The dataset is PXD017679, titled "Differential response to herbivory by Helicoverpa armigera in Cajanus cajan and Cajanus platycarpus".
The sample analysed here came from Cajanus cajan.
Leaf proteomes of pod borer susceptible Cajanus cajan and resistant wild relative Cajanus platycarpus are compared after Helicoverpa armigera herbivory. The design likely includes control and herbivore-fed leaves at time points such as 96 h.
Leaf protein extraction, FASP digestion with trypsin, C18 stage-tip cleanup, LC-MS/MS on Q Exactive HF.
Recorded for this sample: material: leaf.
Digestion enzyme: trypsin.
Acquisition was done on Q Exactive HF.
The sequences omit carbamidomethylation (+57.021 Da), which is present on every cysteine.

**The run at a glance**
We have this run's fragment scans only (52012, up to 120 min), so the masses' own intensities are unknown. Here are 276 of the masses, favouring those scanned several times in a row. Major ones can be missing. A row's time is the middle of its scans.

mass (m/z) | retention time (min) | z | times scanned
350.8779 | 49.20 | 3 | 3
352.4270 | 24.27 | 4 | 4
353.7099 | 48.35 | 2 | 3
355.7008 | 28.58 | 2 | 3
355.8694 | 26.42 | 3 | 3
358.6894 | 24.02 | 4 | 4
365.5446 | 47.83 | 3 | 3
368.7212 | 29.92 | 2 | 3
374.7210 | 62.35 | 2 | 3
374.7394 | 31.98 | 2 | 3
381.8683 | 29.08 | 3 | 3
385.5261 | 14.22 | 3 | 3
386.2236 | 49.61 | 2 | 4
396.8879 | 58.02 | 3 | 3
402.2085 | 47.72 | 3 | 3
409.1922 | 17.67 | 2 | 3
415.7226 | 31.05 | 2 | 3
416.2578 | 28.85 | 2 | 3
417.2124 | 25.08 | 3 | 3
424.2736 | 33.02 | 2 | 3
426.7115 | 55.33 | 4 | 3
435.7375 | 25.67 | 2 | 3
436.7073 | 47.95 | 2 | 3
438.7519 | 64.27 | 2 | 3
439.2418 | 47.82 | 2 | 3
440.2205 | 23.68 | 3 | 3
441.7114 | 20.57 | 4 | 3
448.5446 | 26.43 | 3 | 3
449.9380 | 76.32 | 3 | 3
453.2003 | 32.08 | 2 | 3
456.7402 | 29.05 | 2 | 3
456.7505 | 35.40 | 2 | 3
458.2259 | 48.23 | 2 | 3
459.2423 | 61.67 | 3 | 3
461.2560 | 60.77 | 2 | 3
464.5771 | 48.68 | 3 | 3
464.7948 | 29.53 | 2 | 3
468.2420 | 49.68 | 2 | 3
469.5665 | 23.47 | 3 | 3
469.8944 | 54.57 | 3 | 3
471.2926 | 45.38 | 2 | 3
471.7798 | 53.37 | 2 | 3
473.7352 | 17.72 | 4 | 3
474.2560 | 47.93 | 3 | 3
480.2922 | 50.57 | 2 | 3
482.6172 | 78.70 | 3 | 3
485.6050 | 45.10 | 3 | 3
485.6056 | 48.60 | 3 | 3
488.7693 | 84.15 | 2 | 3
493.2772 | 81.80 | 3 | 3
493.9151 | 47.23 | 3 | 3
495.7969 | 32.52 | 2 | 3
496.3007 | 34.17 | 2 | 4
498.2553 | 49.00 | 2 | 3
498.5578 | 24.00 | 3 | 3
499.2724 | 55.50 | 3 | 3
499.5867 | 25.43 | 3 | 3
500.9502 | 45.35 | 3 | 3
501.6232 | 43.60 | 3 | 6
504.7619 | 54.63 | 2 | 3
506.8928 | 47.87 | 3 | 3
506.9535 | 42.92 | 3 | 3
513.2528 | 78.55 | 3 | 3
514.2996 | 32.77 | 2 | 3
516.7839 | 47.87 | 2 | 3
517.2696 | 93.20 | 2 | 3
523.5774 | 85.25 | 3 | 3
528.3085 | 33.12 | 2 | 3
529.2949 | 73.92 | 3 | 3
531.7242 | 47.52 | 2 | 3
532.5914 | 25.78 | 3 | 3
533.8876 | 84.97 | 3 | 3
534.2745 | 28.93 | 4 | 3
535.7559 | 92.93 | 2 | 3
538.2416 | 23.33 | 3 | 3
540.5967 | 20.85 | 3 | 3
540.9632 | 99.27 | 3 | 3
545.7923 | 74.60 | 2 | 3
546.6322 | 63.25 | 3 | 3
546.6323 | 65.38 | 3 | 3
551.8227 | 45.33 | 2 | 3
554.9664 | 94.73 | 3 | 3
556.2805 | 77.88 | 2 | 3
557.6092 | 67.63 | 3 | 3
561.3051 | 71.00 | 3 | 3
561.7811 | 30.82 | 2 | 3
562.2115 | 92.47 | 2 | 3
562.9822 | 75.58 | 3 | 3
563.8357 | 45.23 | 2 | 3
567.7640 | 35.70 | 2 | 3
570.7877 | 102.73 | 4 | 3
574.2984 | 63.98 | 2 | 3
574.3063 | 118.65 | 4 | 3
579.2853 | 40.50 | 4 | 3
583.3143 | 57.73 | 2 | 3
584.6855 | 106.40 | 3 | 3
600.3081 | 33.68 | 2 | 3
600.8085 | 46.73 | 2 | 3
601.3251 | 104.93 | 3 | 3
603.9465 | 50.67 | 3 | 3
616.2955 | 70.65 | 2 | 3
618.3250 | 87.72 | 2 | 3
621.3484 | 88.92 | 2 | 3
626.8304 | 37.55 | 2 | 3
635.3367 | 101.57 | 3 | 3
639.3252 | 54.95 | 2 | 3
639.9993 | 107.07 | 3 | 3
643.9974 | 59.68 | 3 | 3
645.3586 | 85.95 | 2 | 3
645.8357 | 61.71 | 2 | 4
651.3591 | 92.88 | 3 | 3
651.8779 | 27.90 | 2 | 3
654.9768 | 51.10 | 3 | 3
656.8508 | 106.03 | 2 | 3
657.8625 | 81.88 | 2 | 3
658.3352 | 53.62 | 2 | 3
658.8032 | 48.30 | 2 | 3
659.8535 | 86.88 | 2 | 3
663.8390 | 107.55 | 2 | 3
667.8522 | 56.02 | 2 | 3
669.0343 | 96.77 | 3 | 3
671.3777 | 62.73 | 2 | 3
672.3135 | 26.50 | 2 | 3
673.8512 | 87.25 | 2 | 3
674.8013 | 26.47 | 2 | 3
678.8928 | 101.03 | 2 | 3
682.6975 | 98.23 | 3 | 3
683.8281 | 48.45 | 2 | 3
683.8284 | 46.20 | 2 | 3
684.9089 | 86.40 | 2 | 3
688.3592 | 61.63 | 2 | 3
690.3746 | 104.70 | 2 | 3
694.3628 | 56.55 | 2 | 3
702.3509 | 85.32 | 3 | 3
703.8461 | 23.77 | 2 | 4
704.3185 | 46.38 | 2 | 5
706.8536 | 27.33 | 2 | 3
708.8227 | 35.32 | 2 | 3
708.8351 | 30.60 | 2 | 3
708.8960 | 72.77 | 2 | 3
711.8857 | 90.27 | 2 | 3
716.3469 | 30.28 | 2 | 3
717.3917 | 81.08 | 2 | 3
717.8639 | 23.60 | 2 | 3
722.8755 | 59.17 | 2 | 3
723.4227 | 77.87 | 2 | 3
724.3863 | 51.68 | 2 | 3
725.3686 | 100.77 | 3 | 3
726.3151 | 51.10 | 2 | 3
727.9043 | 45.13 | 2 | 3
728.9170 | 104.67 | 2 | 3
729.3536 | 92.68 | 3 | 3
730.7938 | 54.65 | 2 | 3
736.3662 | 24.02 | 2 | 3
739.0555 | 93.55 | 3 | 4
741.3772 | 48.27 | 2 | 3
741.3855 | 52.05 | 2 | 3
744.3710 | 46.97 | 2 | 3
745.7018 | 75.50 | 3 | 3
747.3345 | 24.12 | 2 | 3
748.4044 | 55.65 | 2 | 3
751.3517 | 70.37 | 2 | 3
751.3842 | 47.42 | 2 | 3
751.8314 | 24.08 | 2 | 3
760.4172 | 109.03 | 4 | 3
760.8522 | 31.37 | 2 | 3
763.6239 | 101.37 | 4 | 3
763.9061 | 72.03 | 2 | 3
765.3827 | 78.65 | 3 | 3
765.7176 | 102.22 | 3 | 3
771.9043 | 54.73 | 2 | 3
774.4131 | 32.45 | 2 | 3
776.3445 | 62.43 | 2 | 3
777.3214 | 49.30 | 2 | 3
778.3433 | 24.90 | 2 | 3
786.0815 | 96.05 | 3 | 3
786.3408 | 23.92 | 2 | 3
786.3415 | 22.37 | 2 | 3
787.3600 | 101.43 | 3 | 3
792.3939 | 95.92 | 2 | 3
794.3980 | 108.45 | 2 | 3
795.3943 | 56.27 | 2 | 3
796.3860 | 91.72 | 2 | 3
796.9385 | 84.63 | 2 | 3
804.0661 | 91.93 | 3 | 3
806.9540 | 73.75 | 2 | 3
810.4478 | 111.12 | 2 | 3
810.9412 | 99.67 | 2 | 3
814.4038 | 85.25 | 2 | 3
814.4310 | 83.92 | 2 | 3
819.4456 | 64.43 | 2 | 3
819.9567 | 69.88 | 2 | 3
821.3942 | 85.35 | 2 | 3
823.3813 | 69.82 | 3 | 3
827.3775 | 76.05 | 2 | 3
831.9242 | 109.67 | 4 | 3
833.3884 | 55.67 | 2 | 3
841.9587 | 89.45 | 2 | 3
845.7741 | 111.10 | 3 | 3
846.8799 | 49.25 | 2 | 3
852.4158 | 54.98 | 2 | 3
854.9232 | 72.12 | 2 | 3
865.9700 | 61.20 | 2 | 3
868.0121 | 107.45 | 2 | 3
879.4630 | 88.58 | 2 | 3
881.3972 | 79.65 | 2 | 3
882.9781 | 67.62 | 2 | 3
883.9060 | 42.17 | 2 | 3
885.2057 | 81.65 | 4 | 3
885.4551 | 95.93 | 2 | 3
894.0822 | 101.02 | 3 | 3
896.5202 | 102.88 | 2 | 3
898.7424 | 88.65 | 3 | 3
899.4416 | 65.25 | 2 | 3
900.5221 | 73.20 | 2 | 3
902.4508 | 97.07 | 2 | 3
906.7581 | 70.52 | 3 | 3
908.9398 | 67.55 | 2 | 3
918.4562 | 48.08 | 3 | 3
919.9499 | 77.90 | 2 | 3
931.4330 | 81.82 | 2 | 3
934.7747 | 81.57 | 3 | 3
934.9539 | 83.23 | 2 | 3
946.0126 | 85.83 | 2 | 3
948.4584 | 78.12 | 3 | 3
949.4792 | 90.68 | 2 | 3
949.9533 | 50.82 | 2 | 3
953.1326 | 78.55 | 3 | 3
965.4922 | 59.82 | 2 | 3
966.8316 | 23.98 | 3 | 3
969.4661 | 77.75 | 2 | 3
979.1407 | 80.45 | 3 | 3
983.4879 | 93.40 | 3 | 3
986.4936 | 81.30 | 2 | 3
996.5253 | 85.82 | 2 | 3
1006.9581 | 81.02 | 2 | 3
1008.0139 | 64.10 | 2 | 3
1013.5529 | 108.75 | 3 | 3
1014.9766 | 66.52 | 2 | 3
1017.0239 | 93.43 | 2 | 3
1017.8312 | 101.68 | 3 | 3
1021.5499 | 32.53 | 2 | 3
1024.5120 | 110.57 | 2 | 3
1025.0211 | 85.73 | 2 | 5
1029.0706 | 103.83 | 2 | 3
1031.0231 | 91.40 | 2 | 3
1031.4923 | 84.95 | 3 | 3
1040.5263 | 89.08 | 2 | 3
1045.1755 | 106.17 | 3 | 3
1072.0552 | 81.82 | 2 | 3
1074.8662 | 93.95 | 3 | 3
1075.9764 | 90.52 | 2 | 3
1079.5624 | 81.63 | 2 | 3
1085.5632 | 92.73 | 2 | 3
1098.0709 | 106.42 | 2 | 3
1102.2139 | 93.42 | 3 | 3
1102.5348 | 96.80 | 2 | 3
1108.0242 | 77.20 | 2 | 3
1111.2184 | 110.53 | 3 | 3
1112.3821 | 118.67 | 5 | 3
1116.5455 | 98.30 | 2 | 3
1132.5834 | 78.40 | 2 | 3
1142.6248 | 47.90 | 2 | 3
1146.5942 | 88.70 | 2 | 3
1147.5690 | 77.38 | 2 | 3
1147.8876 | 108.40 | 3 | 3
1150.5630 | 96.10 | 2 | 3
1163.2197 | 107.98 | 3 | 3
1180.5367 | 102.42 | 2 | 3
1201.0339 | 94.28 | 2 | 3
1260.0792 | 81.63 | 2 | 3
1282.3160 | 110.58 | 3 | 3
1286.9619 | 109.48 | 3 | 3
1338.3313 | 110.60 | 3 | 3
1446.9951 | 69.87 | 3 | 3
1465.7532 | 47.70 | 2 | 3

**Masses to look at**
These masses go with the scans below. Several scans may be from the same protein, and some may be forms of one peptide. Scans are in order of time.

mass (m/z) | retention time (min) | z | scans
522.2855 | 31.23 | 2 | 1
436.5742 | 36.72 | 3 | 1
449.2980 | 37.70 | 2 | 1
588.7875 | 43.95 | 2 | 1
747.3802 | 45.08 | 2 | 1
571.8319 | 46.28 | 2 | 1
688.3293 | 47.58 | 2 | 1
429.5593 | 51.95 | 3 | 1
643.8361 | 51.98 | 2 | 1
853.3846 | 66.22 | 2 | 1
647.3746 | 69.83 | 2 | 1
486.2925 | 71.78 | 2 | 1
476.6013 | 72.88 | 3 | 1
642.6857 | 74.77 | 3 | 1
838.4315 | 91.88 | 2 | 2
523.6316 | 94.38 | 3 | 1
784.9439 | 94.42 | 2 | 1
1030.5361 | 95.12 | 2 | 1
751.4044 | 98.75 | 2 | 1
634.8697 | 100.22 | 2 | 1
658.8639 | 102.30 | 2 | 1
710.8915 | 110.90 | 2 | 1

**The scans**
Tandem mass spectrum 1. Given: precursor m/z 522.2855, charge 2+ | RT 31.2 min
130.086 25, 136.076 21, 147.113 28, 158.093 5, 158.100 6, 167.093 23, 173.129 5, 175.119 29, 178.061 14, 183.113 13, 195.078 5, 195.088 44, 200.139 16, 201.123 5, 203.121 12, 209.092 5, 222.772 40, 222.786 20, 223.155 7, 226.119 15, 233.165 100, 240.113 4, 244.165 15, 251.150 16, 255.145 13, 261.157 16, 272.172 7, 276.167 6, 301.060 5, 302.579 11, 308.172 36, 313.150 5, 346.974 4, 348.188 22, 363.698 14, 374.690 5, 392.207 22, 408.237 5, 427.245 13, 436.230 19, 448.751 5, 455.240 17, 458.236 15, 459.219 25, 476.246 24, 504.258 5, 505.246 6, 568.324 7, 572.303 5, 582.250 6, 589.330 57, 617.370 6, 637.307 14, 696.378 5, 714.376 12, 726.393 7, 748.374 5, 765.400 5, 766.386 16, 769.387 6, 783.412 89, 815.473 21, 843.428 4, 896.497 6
Best candidate: FIGHLQSNK
Match confidence: 99%
Other contenders: none close
From: Pyridoxal phosphate homeostasis protein (KK1_025918, A0A151SBP8)
Peak labels: 147.11: y1, 348.19: y3, 476.25: y4, 589.33: y5, 726.39: y6, 363.70: y6^2+, 896.50: y8, 448.75: y8^2+, 261.16: b2, 455.24: b4, 568.32: b5, 696.38: b6, 783.41: b7, 392.21: b7^2+, 130.09: y1-NH3, 458.24: y4-H2O, 459.22: y4-NH3, 572.30: y5-NH3, 765.40: b7-H2O, 766.39: b7-NH3, 233.17: a2, 427.25: a4, 167.09: int GH-CO, 195.09: int GH, 223.16: int HL-CO, 251.15: int HL, 308.17: int IGH, 436.23: int GHLQ

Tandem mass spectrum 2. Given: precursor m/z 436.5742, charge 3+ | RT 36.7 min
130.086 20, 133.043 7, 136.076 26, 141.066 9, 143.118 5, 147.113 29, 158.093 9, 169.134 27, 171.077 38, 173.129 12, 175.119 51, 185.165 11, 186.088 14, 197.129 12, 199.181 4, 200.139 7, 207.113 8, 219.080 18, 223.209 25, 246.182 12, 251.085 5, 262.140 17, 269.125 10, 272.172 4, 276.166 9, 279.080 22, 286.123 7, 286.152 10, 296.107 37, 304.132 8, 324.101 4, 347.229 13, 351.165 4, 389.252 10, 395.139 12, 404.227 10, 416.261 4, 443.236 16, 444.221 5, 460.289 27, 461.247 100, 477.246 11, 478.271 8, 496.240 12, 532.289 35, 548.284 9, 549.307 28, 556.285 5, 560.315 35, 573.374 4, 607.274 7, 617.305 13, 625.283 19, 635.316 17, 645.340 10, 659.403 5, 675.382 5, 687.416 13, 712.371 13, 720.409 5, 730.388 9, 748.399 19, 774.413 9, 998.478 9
Best candidate: KGQYASLVGTQR
Match confidence: 99%
Other contenders: none close
From: ABC transporter B family member 28 (KK1_042410, A0A151R1T3)
Peak labels: 175.12: y1, 404.23: y3, 461.25: y4, 560.32: y5, 477.25: b4, 548.28: b5, 635.32: b6, 748.40: b7, 158.09: y1-NH3, 286.15: y2-NH3, 443.24: y4-H2O, 444.22: y4-NH3, 617.31: b6-H2O, 730.39: b7-H2O, 720.41: a7, 136.08: Imm-Y

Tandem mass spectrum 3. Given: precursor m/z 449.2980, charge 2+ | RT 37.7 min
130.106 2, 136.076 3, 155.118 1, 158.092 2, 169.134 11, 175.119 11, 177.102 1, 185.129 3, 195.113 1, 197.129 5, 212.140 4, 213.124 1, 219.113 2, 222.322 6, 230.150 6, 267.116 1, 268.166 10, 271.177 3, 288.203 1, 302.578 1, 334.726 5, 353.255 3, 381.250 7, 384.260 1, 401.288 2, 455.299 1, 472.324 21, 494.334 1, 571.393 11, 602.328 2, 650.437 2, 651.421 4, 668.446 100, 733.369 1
Best candidate: TKPVALIR
Match confidence: 99%
Other contenders: none close
From: Pyridoxal phosphate homeostasis protein (KK1_025918, A0A151SBP8)
Peak labels: 175.12: y1, 288.20: y2, 401.29: y3, 472.32: y4, 571.39: y5, 668.45: y6, 334.73: y6^2+, 230.15: b2, 158.09: y1-NH3, 271.18: y2-NH3, 384.26: y3-NH3, 455.30: y4-NH3, 651.42: y6-NH3, 212.14: b2-H2O, 213.12: b2-NH3, 169.13: int PV-CO, 185.13: int AL, 197.13: int PV, 268.17: int PVA, 381.25: int PVAL, 494.33: int PVALI

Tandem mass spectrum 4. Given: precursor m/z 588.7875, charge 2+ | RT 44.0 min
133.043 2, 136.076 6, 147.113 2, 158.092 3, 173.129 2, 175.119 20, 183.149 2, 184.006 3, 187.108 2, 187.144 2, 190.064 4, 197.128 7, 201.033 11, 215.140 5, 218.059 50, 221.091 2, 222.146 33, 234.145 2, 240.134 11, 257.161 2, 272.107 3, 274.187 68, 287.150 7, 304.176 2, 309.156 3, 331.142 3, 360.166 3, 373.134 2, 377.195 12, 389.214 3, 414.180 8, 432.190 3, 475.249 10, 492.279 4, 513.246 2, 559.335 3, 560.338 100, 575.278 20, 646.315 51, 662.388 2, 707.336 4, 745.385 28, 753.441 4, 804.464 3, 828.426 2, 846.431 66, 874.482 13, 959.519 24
Best candidate: GCITVAGEDVR
Match confidence: 99%
Other contenders: none close
From: ABC transporter B family member 28 (KK1_042410, A0A151R1T3)
Peak labels: 175.12: y1, 274.19: y2, 389.21: y3, 575.28: y5, 646.32: y6, 745.39: y7, 846.43: y8, 959.52: y9, 218.06: b2, 331.14: b3, 432.19: b4, 158.09: y1-NH3, 257.16: y2-NH3, 828.43: y8-H2O, 414.18: b4-H2O, 513.25: b5-H2O, 190.06: a2, 187.14: int IT-CO, 197.13: int IT-H2O, 215.14: int IT, 373.13: int AGED, 133.04: Imm-C(cam)

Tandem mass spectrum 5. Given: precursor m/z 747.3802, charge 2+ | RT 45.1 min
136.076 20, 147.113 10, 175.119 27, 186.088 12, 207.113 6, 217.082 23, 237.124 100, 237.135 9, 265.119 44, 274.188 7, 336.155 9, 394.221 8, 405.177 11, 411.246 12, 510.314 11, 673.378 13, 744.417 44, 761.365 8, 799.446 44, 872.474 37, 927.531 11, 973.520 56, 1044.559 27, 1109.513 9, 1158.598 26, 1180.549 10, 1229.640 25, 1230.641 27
Best candidate: TYANATQAYVHVR
Match confidence: 99%
Other contenders: none close
From: cinnamoyl-CoA reductase (KK1_027813, A0A151S6Q7)
Peak labels: 175.12: y1, 274.19: y2, 411.25: y3, 510.31: y4, 673.38: y5, 744.42: y6, 872.47: y7, 973.52: y8, 1044.56: y9, 1158.60: y10, 1229.64: y11, 265.12: b2, 336.16: b3, 394.22: y3-NH3, 237.12: a2, 186.09: int AN, 237.14: int VH, 136.08: Imm-Y, 1230.64: y11 isotope

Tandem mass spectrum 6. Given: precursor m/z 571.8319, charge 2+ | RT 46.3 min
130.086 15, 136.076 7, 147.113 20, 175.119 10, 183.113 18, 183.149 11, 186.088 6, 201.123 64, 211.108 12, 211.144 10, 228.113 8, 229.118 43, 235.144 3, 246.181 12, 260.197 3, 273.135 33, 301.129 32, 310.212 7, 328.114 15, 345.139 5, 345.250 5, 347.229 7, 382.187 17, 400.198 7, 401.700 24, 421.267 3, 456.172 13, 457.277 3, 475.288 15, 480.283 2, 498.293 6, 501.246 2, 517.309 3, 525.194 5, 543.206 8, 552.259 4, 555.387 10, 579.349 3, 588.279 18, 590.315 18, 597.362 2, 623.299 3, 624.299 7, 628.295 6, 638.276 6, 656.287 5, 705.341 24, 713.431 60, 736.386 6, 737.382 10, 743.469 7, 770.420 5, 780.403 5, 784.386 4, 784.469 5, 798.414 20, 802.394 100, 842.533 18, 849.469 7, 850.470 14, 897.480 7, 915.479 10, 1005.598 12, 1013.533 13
Best candidate: HYVTSPIVVK
Match confidence: 99%
Other contenders: none close
From: Subtilisin-like protease (KK1_001073, A0A151SJB8)
Peak labels: 147.11: y1, 246.18: y2, 345.25: y3, 555.39: y5, 743.47: y7, 842.53: y8, 1005.60: y9, 301.13: b2, 400.20: b3, 501.25: b4, 588.28: b5, 798.41: b7, 897.48: b8, 130.09: y1-NH3, 382.19: b3-H2O, 780.40: b7-H2O, 273.14: a2, 770.42: a7, 310.21: int PIV, 136.08: Imm-Y

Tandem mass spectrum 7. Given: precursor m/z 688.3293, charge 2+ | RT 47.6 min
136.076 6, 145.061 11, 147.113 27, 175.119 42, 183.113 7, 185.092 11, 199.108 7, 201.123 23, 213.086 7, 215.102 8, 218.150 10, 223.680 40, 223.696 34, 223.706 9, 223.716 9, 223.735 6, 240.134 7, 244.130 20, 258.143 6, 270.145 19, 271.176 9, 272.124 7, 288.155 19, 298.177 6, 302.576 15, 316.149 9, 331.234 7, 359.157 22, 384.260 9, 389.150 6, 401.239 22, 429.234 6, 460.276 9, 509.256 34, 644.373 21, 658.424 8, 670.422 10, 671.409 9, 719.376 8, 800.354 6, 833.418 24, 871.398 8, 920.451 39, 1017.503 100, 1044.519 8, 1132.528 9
Best candidate: SGVDPSNCVELAK
Match confidence: 99%
Other contenders: none close
From: Pyridoxal phosphate homeostasis protein (KK1_025918, A0A151SBP8)
Peak labels: 147.11: y1, 218.15: y2, 331.23: y3, 460.28: y4, 719.38: y6, 833.42: y7, 920.45: y8, 1017.50: y9, 509.26: y9^2+, 1132.53: y10, 145.06: b2, 244.13: b3, 359.16: b4, 201.12: y2-NH3, 185.09: int PS, 213.09: int DP, 215.10: int VD, 272.12: int GVD, 389.15: int CVE

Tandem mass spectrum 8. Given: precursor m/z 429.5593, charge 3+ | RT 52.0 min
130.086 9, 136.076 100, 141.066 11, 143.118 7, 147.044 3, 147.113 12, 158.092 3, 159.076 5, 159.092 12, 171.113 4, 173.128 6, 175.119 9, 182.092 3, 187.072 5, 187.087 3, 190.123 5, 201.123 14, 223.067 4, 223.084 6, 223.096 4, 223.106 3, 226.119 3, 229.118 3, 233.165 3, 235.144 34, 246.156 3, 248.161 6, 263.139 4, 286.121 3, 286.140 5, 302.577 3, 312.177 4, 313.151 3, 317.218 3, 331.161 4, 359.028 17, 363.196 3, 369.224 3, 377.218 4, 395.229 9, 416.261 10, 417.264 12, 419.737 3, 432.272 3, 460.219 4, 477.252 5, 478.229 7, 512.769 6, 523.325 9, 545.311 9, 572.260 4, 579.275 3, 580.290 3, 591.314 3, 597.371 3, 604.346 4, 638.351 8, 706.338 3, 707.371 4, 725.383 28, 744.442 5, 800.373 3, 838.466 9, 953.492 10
Best candidate: YVADLSDKFTK
Match confidence: 99%
Other contenders: none close
From: Probable 6-phosphogluconolactonase (KK1_033096, A0A151RS78)
Peak labels: 147.11: y1, 248.16: y2, 395.23: y3, 523.33: y4, 638.35: y5, 725.38: y6, 363.20: y6^2+, 838.47: y7, 419.74: y7^2+, 953.49: y8, 477.25: y8^2+, 512.77: y9^2+, 263.14: b2, 130.09: y1-NH3, 377.22: y3-H2O, 707.37: y6-H2O, 235.14: a2, 143.12: int VA-CO, 159.08: int AD-CO, 171.11: int VA, 173.13: int LS-CO, 187.07: int AD, 201.12: int LS, 229.12: int DL, 286.14: int VAD, 313.15: int SDK-H2O, 331.16: int SDK, 478.23: int SDKF, 136.08: Imm-Y

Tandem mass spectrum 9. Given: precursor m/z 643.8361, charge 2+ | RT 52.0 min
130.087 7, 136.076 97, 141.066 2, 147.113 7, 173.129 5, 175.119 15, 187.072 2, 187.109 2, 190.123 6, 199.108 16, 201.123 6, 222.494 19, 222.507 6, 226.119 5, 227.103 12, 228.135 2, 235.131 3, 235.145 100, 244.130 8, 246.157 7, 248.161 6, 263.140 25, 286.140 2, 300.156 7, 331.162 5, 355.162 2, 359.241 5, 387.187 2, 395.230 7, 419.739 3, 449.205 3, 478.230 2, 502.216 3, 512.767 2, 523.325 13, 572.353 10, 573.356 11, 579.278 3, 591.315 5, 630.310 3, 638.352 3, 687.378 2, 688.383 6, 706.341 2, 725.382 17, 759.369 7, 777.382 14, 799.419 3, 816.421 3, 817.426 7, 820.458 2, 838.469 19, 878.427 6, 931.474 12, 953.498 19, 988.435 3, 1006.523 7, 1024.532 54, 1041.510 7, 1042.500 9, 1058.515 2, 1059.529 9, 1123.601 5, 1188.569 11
Same neutral mass as scan 8, in a different charge state and at about the same time. Recurring here: that scan's y3, y4, y5, y6, y7, y7^2+, y8 and y9^2+.
Best candidate: YVADLSDKFTK
Match confidence: 99%
Other contenders: none close
From: Probable 6-phosphogluconolactonase (KK1_033096, A0A151RS78)
Peak labels: 147.11: y1, 248.16: y2, 395.23: y3, 523.33: y4, 638.35: y5, 725.38: y6, 838.47: y7, 419.74: y7^2+, 953.50: y8, 1024.53: y9, 512.77: y9^2+, 1123.60: y10, 263.14: b2, 449.21: b4, 130.09: y1-NH3, 820.46: y7-H2O, 1006.52: y9-H2O, 235.15: a2, 173.13: int LS-CO, 187.07: int AD, 201.12: int LS, 244.13: int DK, 286.14: int VAD, 300.16: int ADL, 331.16: int SDK, 387.19: int ADLS, 478.23: int SDKF, 136.08: Imm-Y

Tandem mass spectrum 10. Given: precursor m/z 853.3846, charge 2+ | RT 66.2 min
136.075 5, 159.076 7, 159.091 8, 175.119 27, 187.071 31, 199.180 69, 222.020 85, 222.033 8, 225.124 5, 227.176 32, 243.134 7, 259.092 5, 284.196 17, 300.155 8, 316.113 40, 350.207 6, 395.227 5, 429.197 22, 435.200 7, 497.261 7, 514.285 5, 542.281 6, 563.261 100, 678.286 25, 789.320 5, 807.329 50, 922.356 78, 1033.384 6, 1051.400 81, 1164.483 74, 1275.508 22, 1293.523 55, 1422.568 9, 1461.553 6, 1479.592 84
Best candidate: ILGEELEDEDGAMER
Match confidence: 99%
Other contenders: none close
From: Terpene cyclase/mutase family member (KK1_015836, A0A151T2V7)
Peak labels: 175.12: y1, 435.20: y3, 563.26: y5, 678.29: y6, 807.33: y7, 922.36: y8, 1051.40: y9, 1164.48: y10, 1293.52: y11, 1422.57: y12, 1479.59: y13, 227.18: b2, 284.20: b3, 542.28: b5, 789.32: y7-H2O, 1033.38: y9-H2O, 1275.51: y11-H2O, 395.23: b4-H2O, 199.18: a2, 514.29: a5, 159.08: int GE-CO, 187.07: int GE, 225.12: int EL-H2O, 243.13: int EL, 259.09: int EE, 300.16: int LGE, 316.11: int GEE, 429.20: int LGEE

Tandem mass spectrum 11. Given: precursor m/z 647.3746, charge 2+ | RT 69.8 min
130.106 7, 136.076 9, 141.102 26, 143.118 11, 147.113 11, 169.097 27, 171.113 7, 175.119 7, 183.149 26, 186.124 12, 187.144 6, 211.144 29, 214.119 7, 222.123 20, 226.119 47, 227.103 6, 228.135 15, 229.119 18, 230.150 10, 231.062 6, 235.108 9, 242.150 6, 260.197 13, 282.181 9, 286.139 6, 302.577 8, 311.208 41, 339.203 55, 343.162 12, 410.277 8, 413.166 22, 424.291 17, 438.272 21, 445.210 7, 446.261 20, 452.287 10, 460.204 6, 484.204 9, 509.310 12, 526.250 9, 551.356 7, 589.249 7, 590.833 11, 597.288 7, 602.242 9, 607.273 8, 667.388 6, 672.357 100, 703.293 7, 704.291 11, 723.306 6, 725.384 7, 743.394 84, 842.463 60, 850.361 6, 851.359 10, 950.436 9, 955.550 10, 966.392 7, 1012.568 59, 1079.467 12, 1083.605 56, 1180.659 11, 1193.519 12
Best candidate: LPAGLVAPEGELK
Match confidence: 99%
Other contenders: none close
From: Probable 6-phosphogluconolactonase (KK1_033096, A0A151RS78)
Peak labels: 147.11: y1, 260.20: y2, 446.26: y4, 672.36: y6, 743.39: y7, 842.46: y8, 955.55: y9, 1012.57: y10, 1083.61: y11, 1180.66: y12, 590.83: y12^2+, 211.14: b2, 282.18: b3, 339.20: b4, 452.29: b5, 551.36: b6, 725.38: y7-H2O, 183.15: a2, 311.21: a4, 424.29: a5, 141.10: int PA-CO, 143.12: int GL-CO, 169.10: int PA, 171.11: int GL, 226.12: int PAG, 227.10: int PE, 242.15: int AGL, 413.17: int PEGE, 438.27: int PAGLV, 509.31: int PAGLVA, 526.25: int PEGEL

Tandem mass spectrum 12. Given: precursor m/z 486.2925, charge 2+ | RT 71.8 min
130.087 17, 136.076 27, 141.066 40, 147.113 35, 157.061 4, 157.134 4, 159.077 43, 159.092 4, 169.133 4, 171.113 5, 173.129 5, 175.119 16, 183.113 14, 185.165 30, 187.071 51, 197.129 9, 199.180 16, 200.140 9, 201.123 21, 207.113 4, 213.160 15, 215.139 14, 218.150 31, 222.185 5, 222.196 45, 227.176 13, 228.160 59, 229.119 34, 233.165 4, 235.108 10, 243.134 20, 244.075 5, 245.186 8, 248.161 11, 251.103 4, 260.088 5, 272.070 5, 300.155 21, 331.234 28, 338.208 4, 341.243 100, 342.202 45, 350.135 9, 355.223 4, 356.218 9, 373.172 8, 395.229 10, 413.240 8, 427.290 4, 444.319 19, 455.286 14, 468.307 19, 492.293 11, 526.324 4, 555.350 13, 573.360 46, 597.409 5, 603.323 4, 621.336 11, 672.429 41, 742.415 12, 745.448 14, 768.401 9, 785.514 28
Best candidate: GELVEILAK
Match confidence: 99%
Other contenders: none close
From: cinnamoyl-CoA reductase (KK1_027813, A0A151S6Q7)
Peak labels: 147.11: y1, 218.15: y2, 331.23: y3, 444.32: y4, 573.36: y5, 672.43: y6, 785.51: y7, 187.07: b2, 300.16: b3, 130.09: y1-NH3, 200.14: y2-H2O, 201.12: y2-NH3, 427.29: y4-NH3, 555.35: y5-H2O, 159.08: a2, 338.21: int EIL-H2O, 342.20: int ELV, 356.22: int EIL, 455.29: int LVEI
Apparently also in the isolation window: SDFEGIFR, 2+, precursor 485.74. Ions: 175.12: y1, 350.14: b3, 492.29: y4, 621.34: y5, 768.40: y6

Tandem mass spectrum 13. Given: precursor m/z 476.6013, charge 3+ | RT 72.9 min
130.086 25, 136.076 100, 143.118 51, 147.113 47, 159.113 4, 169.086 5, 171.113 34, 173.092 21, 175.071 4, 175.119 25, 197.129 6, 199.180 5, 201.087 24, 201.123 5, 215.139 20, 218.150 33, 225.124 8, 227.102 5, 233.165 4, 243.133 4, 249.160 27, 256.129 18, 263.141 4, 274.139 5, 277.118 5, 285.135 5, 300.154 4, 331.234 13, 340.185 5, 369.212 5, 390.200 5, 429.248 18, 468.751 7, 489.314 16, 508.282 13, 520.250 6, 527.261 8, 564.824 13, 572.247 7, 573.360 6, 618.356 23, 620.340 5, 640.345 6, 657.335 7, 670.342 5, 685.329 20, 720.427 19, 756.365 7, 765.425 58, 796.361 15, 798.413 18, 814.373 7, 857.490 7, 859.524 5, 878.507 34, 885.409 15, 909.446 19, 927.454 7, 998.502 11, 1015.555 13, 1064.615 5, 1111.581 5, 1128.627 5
Best candidate: VAELGTHFELLAK
Match confidence: 99%
Other contenders: none close
From: ABC transporter B family member 28 (KK1_042410, A0A151R1T3)
Peak labels: 147.11: y1, 218.15: y2, 331.23: y3, 573.36: y5, 720.43: y6, 857.49: y7, 429.25: y7^2+, 1015.56: y9, 508.28: y9^2+, 564.82: y10^2+, 171.11: b2, 300.15: b3, 130.09: y1-NH3, 201.12: y2-NH3, 620.34: y11-H2O^2+, 143.12: a2, 390.20: int FEL, 527.26: int HFEL

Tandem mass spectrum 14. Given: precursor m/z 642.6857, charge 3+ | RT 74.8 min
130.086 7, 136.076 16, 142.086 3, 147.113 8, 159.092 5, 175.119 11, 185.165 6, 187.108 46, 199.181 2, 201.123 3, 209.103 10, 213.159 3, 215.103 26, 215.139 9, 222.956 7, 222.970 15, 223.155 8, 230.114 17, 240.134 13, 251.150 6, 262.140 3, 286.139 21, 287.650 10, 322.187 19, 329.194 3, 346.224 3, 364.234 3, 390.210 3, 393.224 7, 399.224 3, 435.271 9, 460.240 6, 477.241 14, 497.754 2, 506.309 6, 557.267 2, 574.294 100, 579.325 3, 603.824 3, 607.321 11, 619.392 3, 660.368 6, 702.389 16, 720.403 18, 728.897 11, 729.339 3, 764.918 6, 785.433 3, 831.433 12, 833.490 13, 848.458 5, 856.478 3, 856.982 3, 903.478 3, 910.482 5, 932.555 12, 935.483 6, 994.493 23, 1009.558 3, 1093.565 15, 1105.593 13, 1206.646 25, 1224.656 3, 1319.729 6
Best candidate: DVALAHILVYEKPSASGR
Match confidence: 99%
Other contenders: none close
From: cinnamoyl-CoA reductase (KK1_027813, A0A151S6Q7)
Peak labels: 175.12: y1, 390.21: y4, 477.24: y5, 574.29: y6, 287.65: y6^2+, 702.39: y7, 831.43: y8, 994.49: y9, 497.75: y9^2+, 1093.57: y10, 1206.65: y11, 603.82: y11^2+, 1319.73: y12, 660.37: y12^2+, 728.90: y13^2+, 856.48: y16^2+, 215.10: b2, 286.14: b3, 399.22: b4, 607.32: b6, 720.40: b7, 833.49: b8, 932.56: b9, 1224.66: b11, 557.27: y6-NH3, 187.11: a2, 579.33: a6, 185.17: int LV-CO, 209.10: int AH, 213.16: int LV, 223.16: int HI-CO, 251.15: int HI, 322.19: int LAH, 364.23: int HIL, 393.22: int ALAH, 435.27: int LAHI, 136.08: Imm-Y, 856.98: y16^2+ isotope

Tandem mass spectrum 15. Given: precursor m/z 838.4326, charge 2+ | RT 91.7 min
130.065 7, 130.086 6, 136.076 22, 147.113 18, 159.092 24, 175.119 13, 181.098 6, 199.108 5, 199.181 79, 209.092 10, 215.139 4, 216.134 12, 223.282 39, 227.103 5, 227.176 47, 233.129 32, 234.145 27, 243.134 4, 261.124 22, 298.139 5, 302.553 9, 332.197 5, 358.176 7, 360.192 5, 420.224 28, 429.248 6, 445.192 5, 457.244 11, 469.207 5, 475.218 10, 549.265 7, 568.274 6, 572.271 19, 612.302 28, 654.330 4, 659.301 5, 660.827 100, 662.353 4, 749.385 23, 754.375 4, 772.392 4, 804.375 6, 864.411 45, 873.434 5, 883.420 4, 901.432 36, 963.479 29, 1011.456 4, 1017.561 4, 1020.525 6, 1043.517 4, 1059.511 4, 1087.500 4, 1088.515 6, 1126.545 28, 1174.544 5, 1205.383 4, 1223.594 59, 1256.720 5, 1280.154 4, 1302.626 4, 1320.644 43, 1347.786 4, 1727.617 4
Best candidate: LLEPPYVDSLEWSK
Match confidence: 99%
Other contenders: none close
From: Probable 6-phosphogluconolactonase (KK1_033096, A0A151RS78)
Peak labels: 147.11: y1, 234.15: y2, 420.22: y3, 549.27: y4, 662.35: y5, 749.39: y6, 864.41: y7, 963.48: y8, 1126.55: y9, 1223.59: y10, 612.30: y10^2+, 1320.64: y11, 660.83: y11^2+, 227.18: b2, 130.09: y1-NH3, 216.13: y2-H2O, 1302.63: y11-H2O, 199.18: a2, 199.11: int EP-CO, 209.09: int EP-H2O, 215.14: int LE-CO, 227.10: int EP, 233.13: int PY-CO, 243.13: int LE, 261.12: int PY, 358.18: int PPY, 360.19: int PYV, 445.19: int DSLE, 457.24: int PPYV, 475.22: int PYVD, 572.27: int PPYVD, 659.30: int PPYVDS, 136.08: Imm-Y, 159.09: Imm-W

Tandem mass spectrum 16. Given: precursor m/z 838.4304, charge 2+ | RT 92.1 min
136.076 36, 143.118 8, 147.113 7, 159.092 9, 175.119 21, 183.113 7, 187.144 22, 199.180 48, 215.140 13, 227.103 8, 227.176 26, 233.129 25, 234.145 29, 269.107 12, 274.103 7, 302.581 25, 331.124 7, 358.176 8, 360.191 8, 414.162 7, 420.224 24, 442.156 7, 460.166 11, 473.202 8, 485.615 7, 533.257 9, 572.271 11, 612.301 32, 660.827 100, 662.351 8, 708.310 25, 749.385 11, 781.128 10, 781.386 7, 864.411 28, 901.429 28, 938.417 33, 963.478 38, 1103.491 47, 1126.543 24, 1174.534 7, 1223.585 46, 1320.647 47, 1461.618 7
The same precursor as scan 15 and at about the same time. Recurring here: scan 15's y6, y7, y8, y9, y10, y10^2+, y11 and y11^2+.
Best candidate: LLEPPYVDSLEWSK
Match confidence: 99%
Other contenders: none close
From: Probable 6-phosphogluconolactonase (KK1_033096, A0A151RS78)
Peak labels: 147.11: y1, 234.15: y2, 420.22: y3, 662.35: y5, 749.39: y6, 864.41: y7, 963.48: y8, 1126.54: y9, 1223.59: y10, 612.30: y10^2+, 1320.65: y11, 660.83: y11^2+, 227.18: b2, 199.18: a2, 227.10: int EP, 358.18: int PPY, 360.19: int PYV, 572.27: int PPYVD, 136.08: Imm-Y, 159.09: Imm-W

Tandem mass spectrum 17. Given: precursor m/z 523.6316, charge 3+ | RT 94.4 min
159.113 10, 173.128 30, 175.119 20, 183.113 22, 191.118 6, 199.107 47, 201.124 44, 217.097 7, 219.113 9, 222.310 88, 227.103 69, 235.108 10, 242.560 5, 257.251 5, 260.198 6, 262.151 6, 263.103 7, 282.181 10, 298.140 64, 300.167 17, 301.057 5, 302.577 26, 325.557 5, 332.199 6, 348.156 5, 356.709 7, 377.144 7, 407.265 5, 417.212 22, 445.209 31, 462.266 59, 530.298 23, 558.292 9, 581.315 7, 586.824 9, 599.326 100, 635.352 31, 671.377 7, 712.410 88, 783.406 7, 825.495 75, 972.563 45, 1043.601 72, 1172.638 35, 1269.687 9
Best candidate: ISVPEAFLLHSLSR
Match confidence: 99%
Other contenders: none close
From: Phospholipase A1 (KK1_024111, A0A151TL59)
Peak labels: 175.12: y1, 262.15: y2, 462.27: y4, 599.33: y5, 300.17: y5^2+, 712.41: y6, 356.71: y6^2+, 825.50: y7, 972.56: y8, 1043.60: y9, 1172.64: y10, 586.82: y10^2+, 1269.69: y11, 635.35: y11^2+, 201.12: b2, 581.32: y5-H2O, 183.11: b2-H2O, 282.18: b3-H2O, 173.13: a2, 191.12: int AF-CO, 199.11: int PE-CO, 219.11: int AF, 227.10: int PE, 298.14: int PEA, 332.20: int AFL, 348.16: int EAF, 445.21: int PEAF, 558.29: int PEAFL, 671.38: int PEAFLL

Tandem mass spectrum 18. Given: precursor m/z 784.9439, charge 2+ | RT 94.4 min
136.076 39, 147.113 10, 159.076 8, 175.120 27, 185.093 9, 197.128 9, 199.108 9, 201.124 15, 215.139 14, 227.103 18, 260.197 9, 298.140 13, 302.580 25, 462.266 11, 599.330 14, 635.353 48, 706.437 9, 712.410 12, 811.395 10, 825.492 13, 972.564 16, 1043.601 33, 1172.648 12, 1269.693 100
Same neutral mass as scan 17, at another charge and at about the same time. The peaks in common include scan 17's y5, y6, y7, y8, y9, y10, y11 and y11^2+.
Best candidate: ISVPEAFLLHSLSR
Match confidence: 99%
Other contenders: none close
From: Phospholipase A1 (KK1_024111, A0A151TL59)
Peak labels: 175.12: y1, 462.27: y4, 599.33: y5, 712.41: y6, 825.49: y7, 972.56: y8, 1043.60: y9, 1172.65: y10, 1269.69: y11, 635.35: y11^2+, 201.12: b2, 197.13: int VP, 199.11: int PE-CO, 227.10: int PE, 298.14: int PEA

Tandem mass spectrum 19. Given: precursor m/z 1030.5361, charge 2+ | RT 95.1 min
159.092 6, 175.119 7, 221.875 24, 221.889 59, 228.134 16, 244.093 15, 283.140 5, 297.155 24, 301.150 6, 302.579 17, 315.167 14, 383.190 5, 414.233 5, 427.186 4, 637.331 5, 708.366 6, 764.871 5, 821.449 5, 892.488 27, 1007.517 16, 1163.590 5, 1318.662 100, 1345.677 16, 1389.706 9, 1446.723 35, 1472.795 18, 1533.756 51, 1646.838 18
Best candidate: INSVLSGAPVDDALAYGLER
Match confidence: 99%
Other contenders: none close
From: ABC transporter B family member 28 (KK1_042410, A0A151R1T3)
Peak labels: 175.12: y1, 637.33: y5, 708.37: y6, 821.45: y7, 892.49: y8, 1007.52: y9, 1318.66: y12, 1389.71: y13, 1446.72: y14, 1533.76: y15, 1646.84: y16, 228.13: b2, 315.17: b3, 414.23: b4, 297.16: b3-H2O, 283.14: int NSV-H2O, 301.15: int NSV, 383.19: int APVD, 427.19: int PVDD

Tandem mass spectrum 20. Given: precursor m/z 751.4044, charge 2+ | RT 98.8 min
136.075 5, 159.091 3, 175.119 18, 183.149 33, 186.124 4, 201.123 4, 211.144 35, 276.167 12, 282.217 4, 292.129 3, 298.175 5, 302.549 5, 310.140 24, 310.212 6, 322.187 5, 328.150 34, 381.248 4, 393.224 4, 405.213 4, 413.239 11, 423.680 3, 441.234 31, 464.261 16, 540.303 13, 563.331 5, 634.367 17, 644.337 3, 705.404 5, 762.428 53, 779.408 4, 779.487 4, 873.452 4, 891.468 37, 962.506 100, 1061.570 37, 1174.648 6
Best candidate: (ac)-TSPLVAEGAAVAAFR
Match confidence: 99%
Other contenders: none close
From: Pyridoxal phosphate homeostasis protein (KK1_025918, A0A151SBP8)
Peak labels: 175.12: y1, 322.19: y2, 393.22: y3, 464.26: y4, 563.33: y5, 634.37: y6, 705.40: y7, 762.43: y8, 891.47: y9, 962.51: y10, 1061.57: y11, 1174.65: y12, 328.15: b3, 441.23: b4, 540.30: b5, 873.45: y9-H2O, 310.14: b3-H2O, 413.24: a4, 183.15: int PL-CO, 211.14: int PL, 298.18: int SPL, 310.21: int PLV, 381.25: int PLVA

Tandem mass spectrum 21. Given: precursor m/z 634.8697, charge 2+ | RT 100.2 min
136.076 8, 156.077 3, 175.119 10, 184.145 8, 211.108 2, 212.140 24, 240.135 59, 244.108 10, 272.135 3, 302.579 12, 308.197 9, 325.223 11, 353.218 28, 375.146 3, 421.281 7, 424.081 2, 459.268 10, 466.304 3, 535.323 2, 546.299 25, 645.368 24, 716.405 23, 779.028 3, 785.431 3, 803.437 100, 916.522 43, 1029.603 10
Best candidate: (pyro)-QKILSKEQGVR
Match confidence: 99%
Other contenders: none close
From: Polyprotein (KK1_028872, A0A151S3P1)
Peak labels: 175.12: y1, 459.27: y4, 716.41: y6, 803.44: y7, 916.52: y8, 1029.60: y9, 240.14: b2, 353.22: b3, 466.30: b4, 785.43: y7-H2O, 535.32: b5-H2O, 212.14: a2, 325.22: a3

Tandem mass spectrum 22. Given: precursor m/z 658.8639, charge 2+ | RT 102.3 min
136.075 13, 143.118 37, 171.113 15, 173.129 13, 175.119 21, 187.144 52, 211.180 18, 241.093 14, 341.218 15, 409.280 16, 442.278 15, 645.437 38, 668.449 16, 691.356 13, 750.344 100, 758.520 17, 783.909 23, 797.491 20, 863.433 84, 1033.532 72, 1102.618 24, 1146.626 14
Best candidate: GLLGLLSVEEMR
Match confidence: 99%
Other contenders: none close
From: Mitochondrial proton/calcium exchanger protein (KK1_018736, A0A151TAT4)
Peak labels: 175.12: y1, 750.34: y6, 863.43: y7, 1033.53: y9, 1146.63: y10, 171.11: b2, 341.22: b4, 143.12: a2

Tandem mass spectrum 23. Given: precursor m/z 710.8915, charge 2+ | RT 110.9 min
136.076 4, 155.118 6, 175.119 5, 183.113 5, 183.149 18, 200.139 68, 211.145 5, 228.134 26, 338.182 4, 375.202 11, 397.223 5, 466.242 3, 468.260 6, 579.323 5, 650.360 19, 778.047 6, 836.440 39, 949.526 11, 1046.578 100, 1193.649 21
Best candidate: NIFPIWALGAYR
Match confidence: 99%
Other contenders: none close
From: Terpene cyclase/mutase family member (KK1_015836, A0A151T2V7)
Peak labels: 175.12: y1, 338.18: y2, 466.24: y4, 579.32: y5, 650.36: y6, 836.44: y7, 949.53: y8, 1046.58: y9, 1193.65: y10, 228.13: b2, 375.20: b3, 200.14: a2, 183.15: int PI-CO, 211.15: int PI, 397.22: int PIW, 468.26: int PIWA, 136.08: Imm-Y

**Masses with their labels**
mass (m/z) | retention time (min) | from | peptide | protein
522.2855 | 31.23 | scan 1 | FIGHLQSNK | Pyridoxal phosphate homeostasis protein (A0A151SBP8)
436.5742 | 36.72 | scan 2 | KGQYASLVGTQR | ABC transporter B family member 28 (A0A151R1T3)
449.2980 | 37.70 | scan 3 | TKPVALIR | Pyridoxal phosphate homeostasis protein (A0A151SBP8)
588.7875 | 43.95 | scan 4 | GCITVAGEDVR | ABC transporter B family member 28 (A0A151R1T3)
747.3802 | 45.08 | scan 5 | TYANATQAYVHVR | cinnamoyl-CoA reductase (A0A151S6Q7)
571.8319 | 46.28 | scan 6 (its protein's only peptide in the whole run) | HYVTSPIVVK | Subtilisin-like protease (A0A151SJB8) (rests on one peptide)
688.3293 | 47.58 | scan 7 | SGVDPSNCVELAK | Pyridoxal phosphate homeostasis protein (A0A151SBP8)
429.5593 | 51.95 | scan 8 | YVADLSDKFTK | Probable 6-phosphogluconolactonase (A0A151RS78)
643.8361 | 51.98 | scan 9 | YVADLSDKFTK | Probable 6-phosphogluconolactonase (A0A151RS78)
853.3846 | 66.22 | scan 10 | ILGEELEDEDGAMER | Terpene cyclase/mutase family member (A0A151T2V7)
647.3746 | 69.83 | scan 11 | LPAGLVAPEGELK | Probable 6-phosphogluconolactonase (A0A151RS78)
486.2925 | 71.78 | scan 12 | GELVEILAK | cinnamoyl-CoA reductase (A0A151S6Q7)
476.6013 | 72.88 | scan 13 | VAELGTHFELLAK | ABC transporter B family member 28 (A0A151R1T3)
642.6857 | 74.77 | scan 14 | DVALAHILVYEKPSASGR | cinnamoyl-CoA reductase (A0A151S6Q7)
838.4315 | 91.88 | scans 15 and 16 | LLEPPYVDSLEWSK | Probable 6-phosphogluconolactonase (A0A151RS78)
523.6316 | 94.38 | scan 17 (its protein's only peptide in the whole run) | ISVPEAFLLHSLSR | Phospholipase A1 (A0A151TL59) (rests on one peptide)
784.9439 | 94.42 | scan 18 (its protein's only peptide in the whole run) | ISVPEAFLLHSLSR | Phospholipase A1 (A0A151TL59) (rests on one peptide)
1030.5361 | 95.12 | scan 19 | INSVLSGAPVDDALAYGLER | ABC transporter B family member 28 (A0A151R1T3)
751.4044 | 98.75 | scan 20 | (ac)-TSPLVAEGAAVAAFR | Pyridoxal phosphate homeostasis protein (A0A151SBP8)
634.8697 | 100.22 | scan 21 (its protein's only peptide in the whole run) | (pyro)-QKILSKEQGVR | Polyprotein (A0A151S3P1) (rests on one peptide)
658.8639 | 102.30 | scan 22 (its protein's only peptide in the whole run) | GLLGLLSVEEMR | Mitochondrial proton/calcium exchanger protein (A0A151TAT4) (rests on one peptide)
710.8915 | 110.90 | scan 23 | NIFPIWALGAYR | Terpene cyclase/mutase family member (A0A151T2V7)

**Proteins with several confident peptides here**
- Scans 1, 3, 7 and 20: 4 peptides of Pyridoxal phosphate homeostasis protein (KK1_025918, A0A151SBP8). These scans cover residues 2-16, 44-51, 84-92 and 145-157 of its 245 residues.
- Scans 2, 4, 13 and 19: 4 peptides of ABC transporter B family member 28 (KK1_042410, A0A151R1T3). These scans cover residues 54-73, 180-190 and 339-363 of its 367 residues.
- Scans 5, 12 and 14: 3 peptides of cinnamoyl-CoA reductase (KK1_027813, A0A151S6Q7). These scans cover residues 211-241 and 252-260 of its 330 residues.
- Scans 8, 9, 11, 15 and 16: 3 peptides of Probable 6-phosphogluconolactonase (KK1_033096, A0A151RS78). These scans cover residues 84-94, 115-128 and 289-301 of its 312 residues.
- Scans 10 and 23: 2 peptides of Terpene cyclase/mutase family member (KK1_015836, A0A151T2V7). These scans cover residues 185-199 and 626-637 of its 643 residues.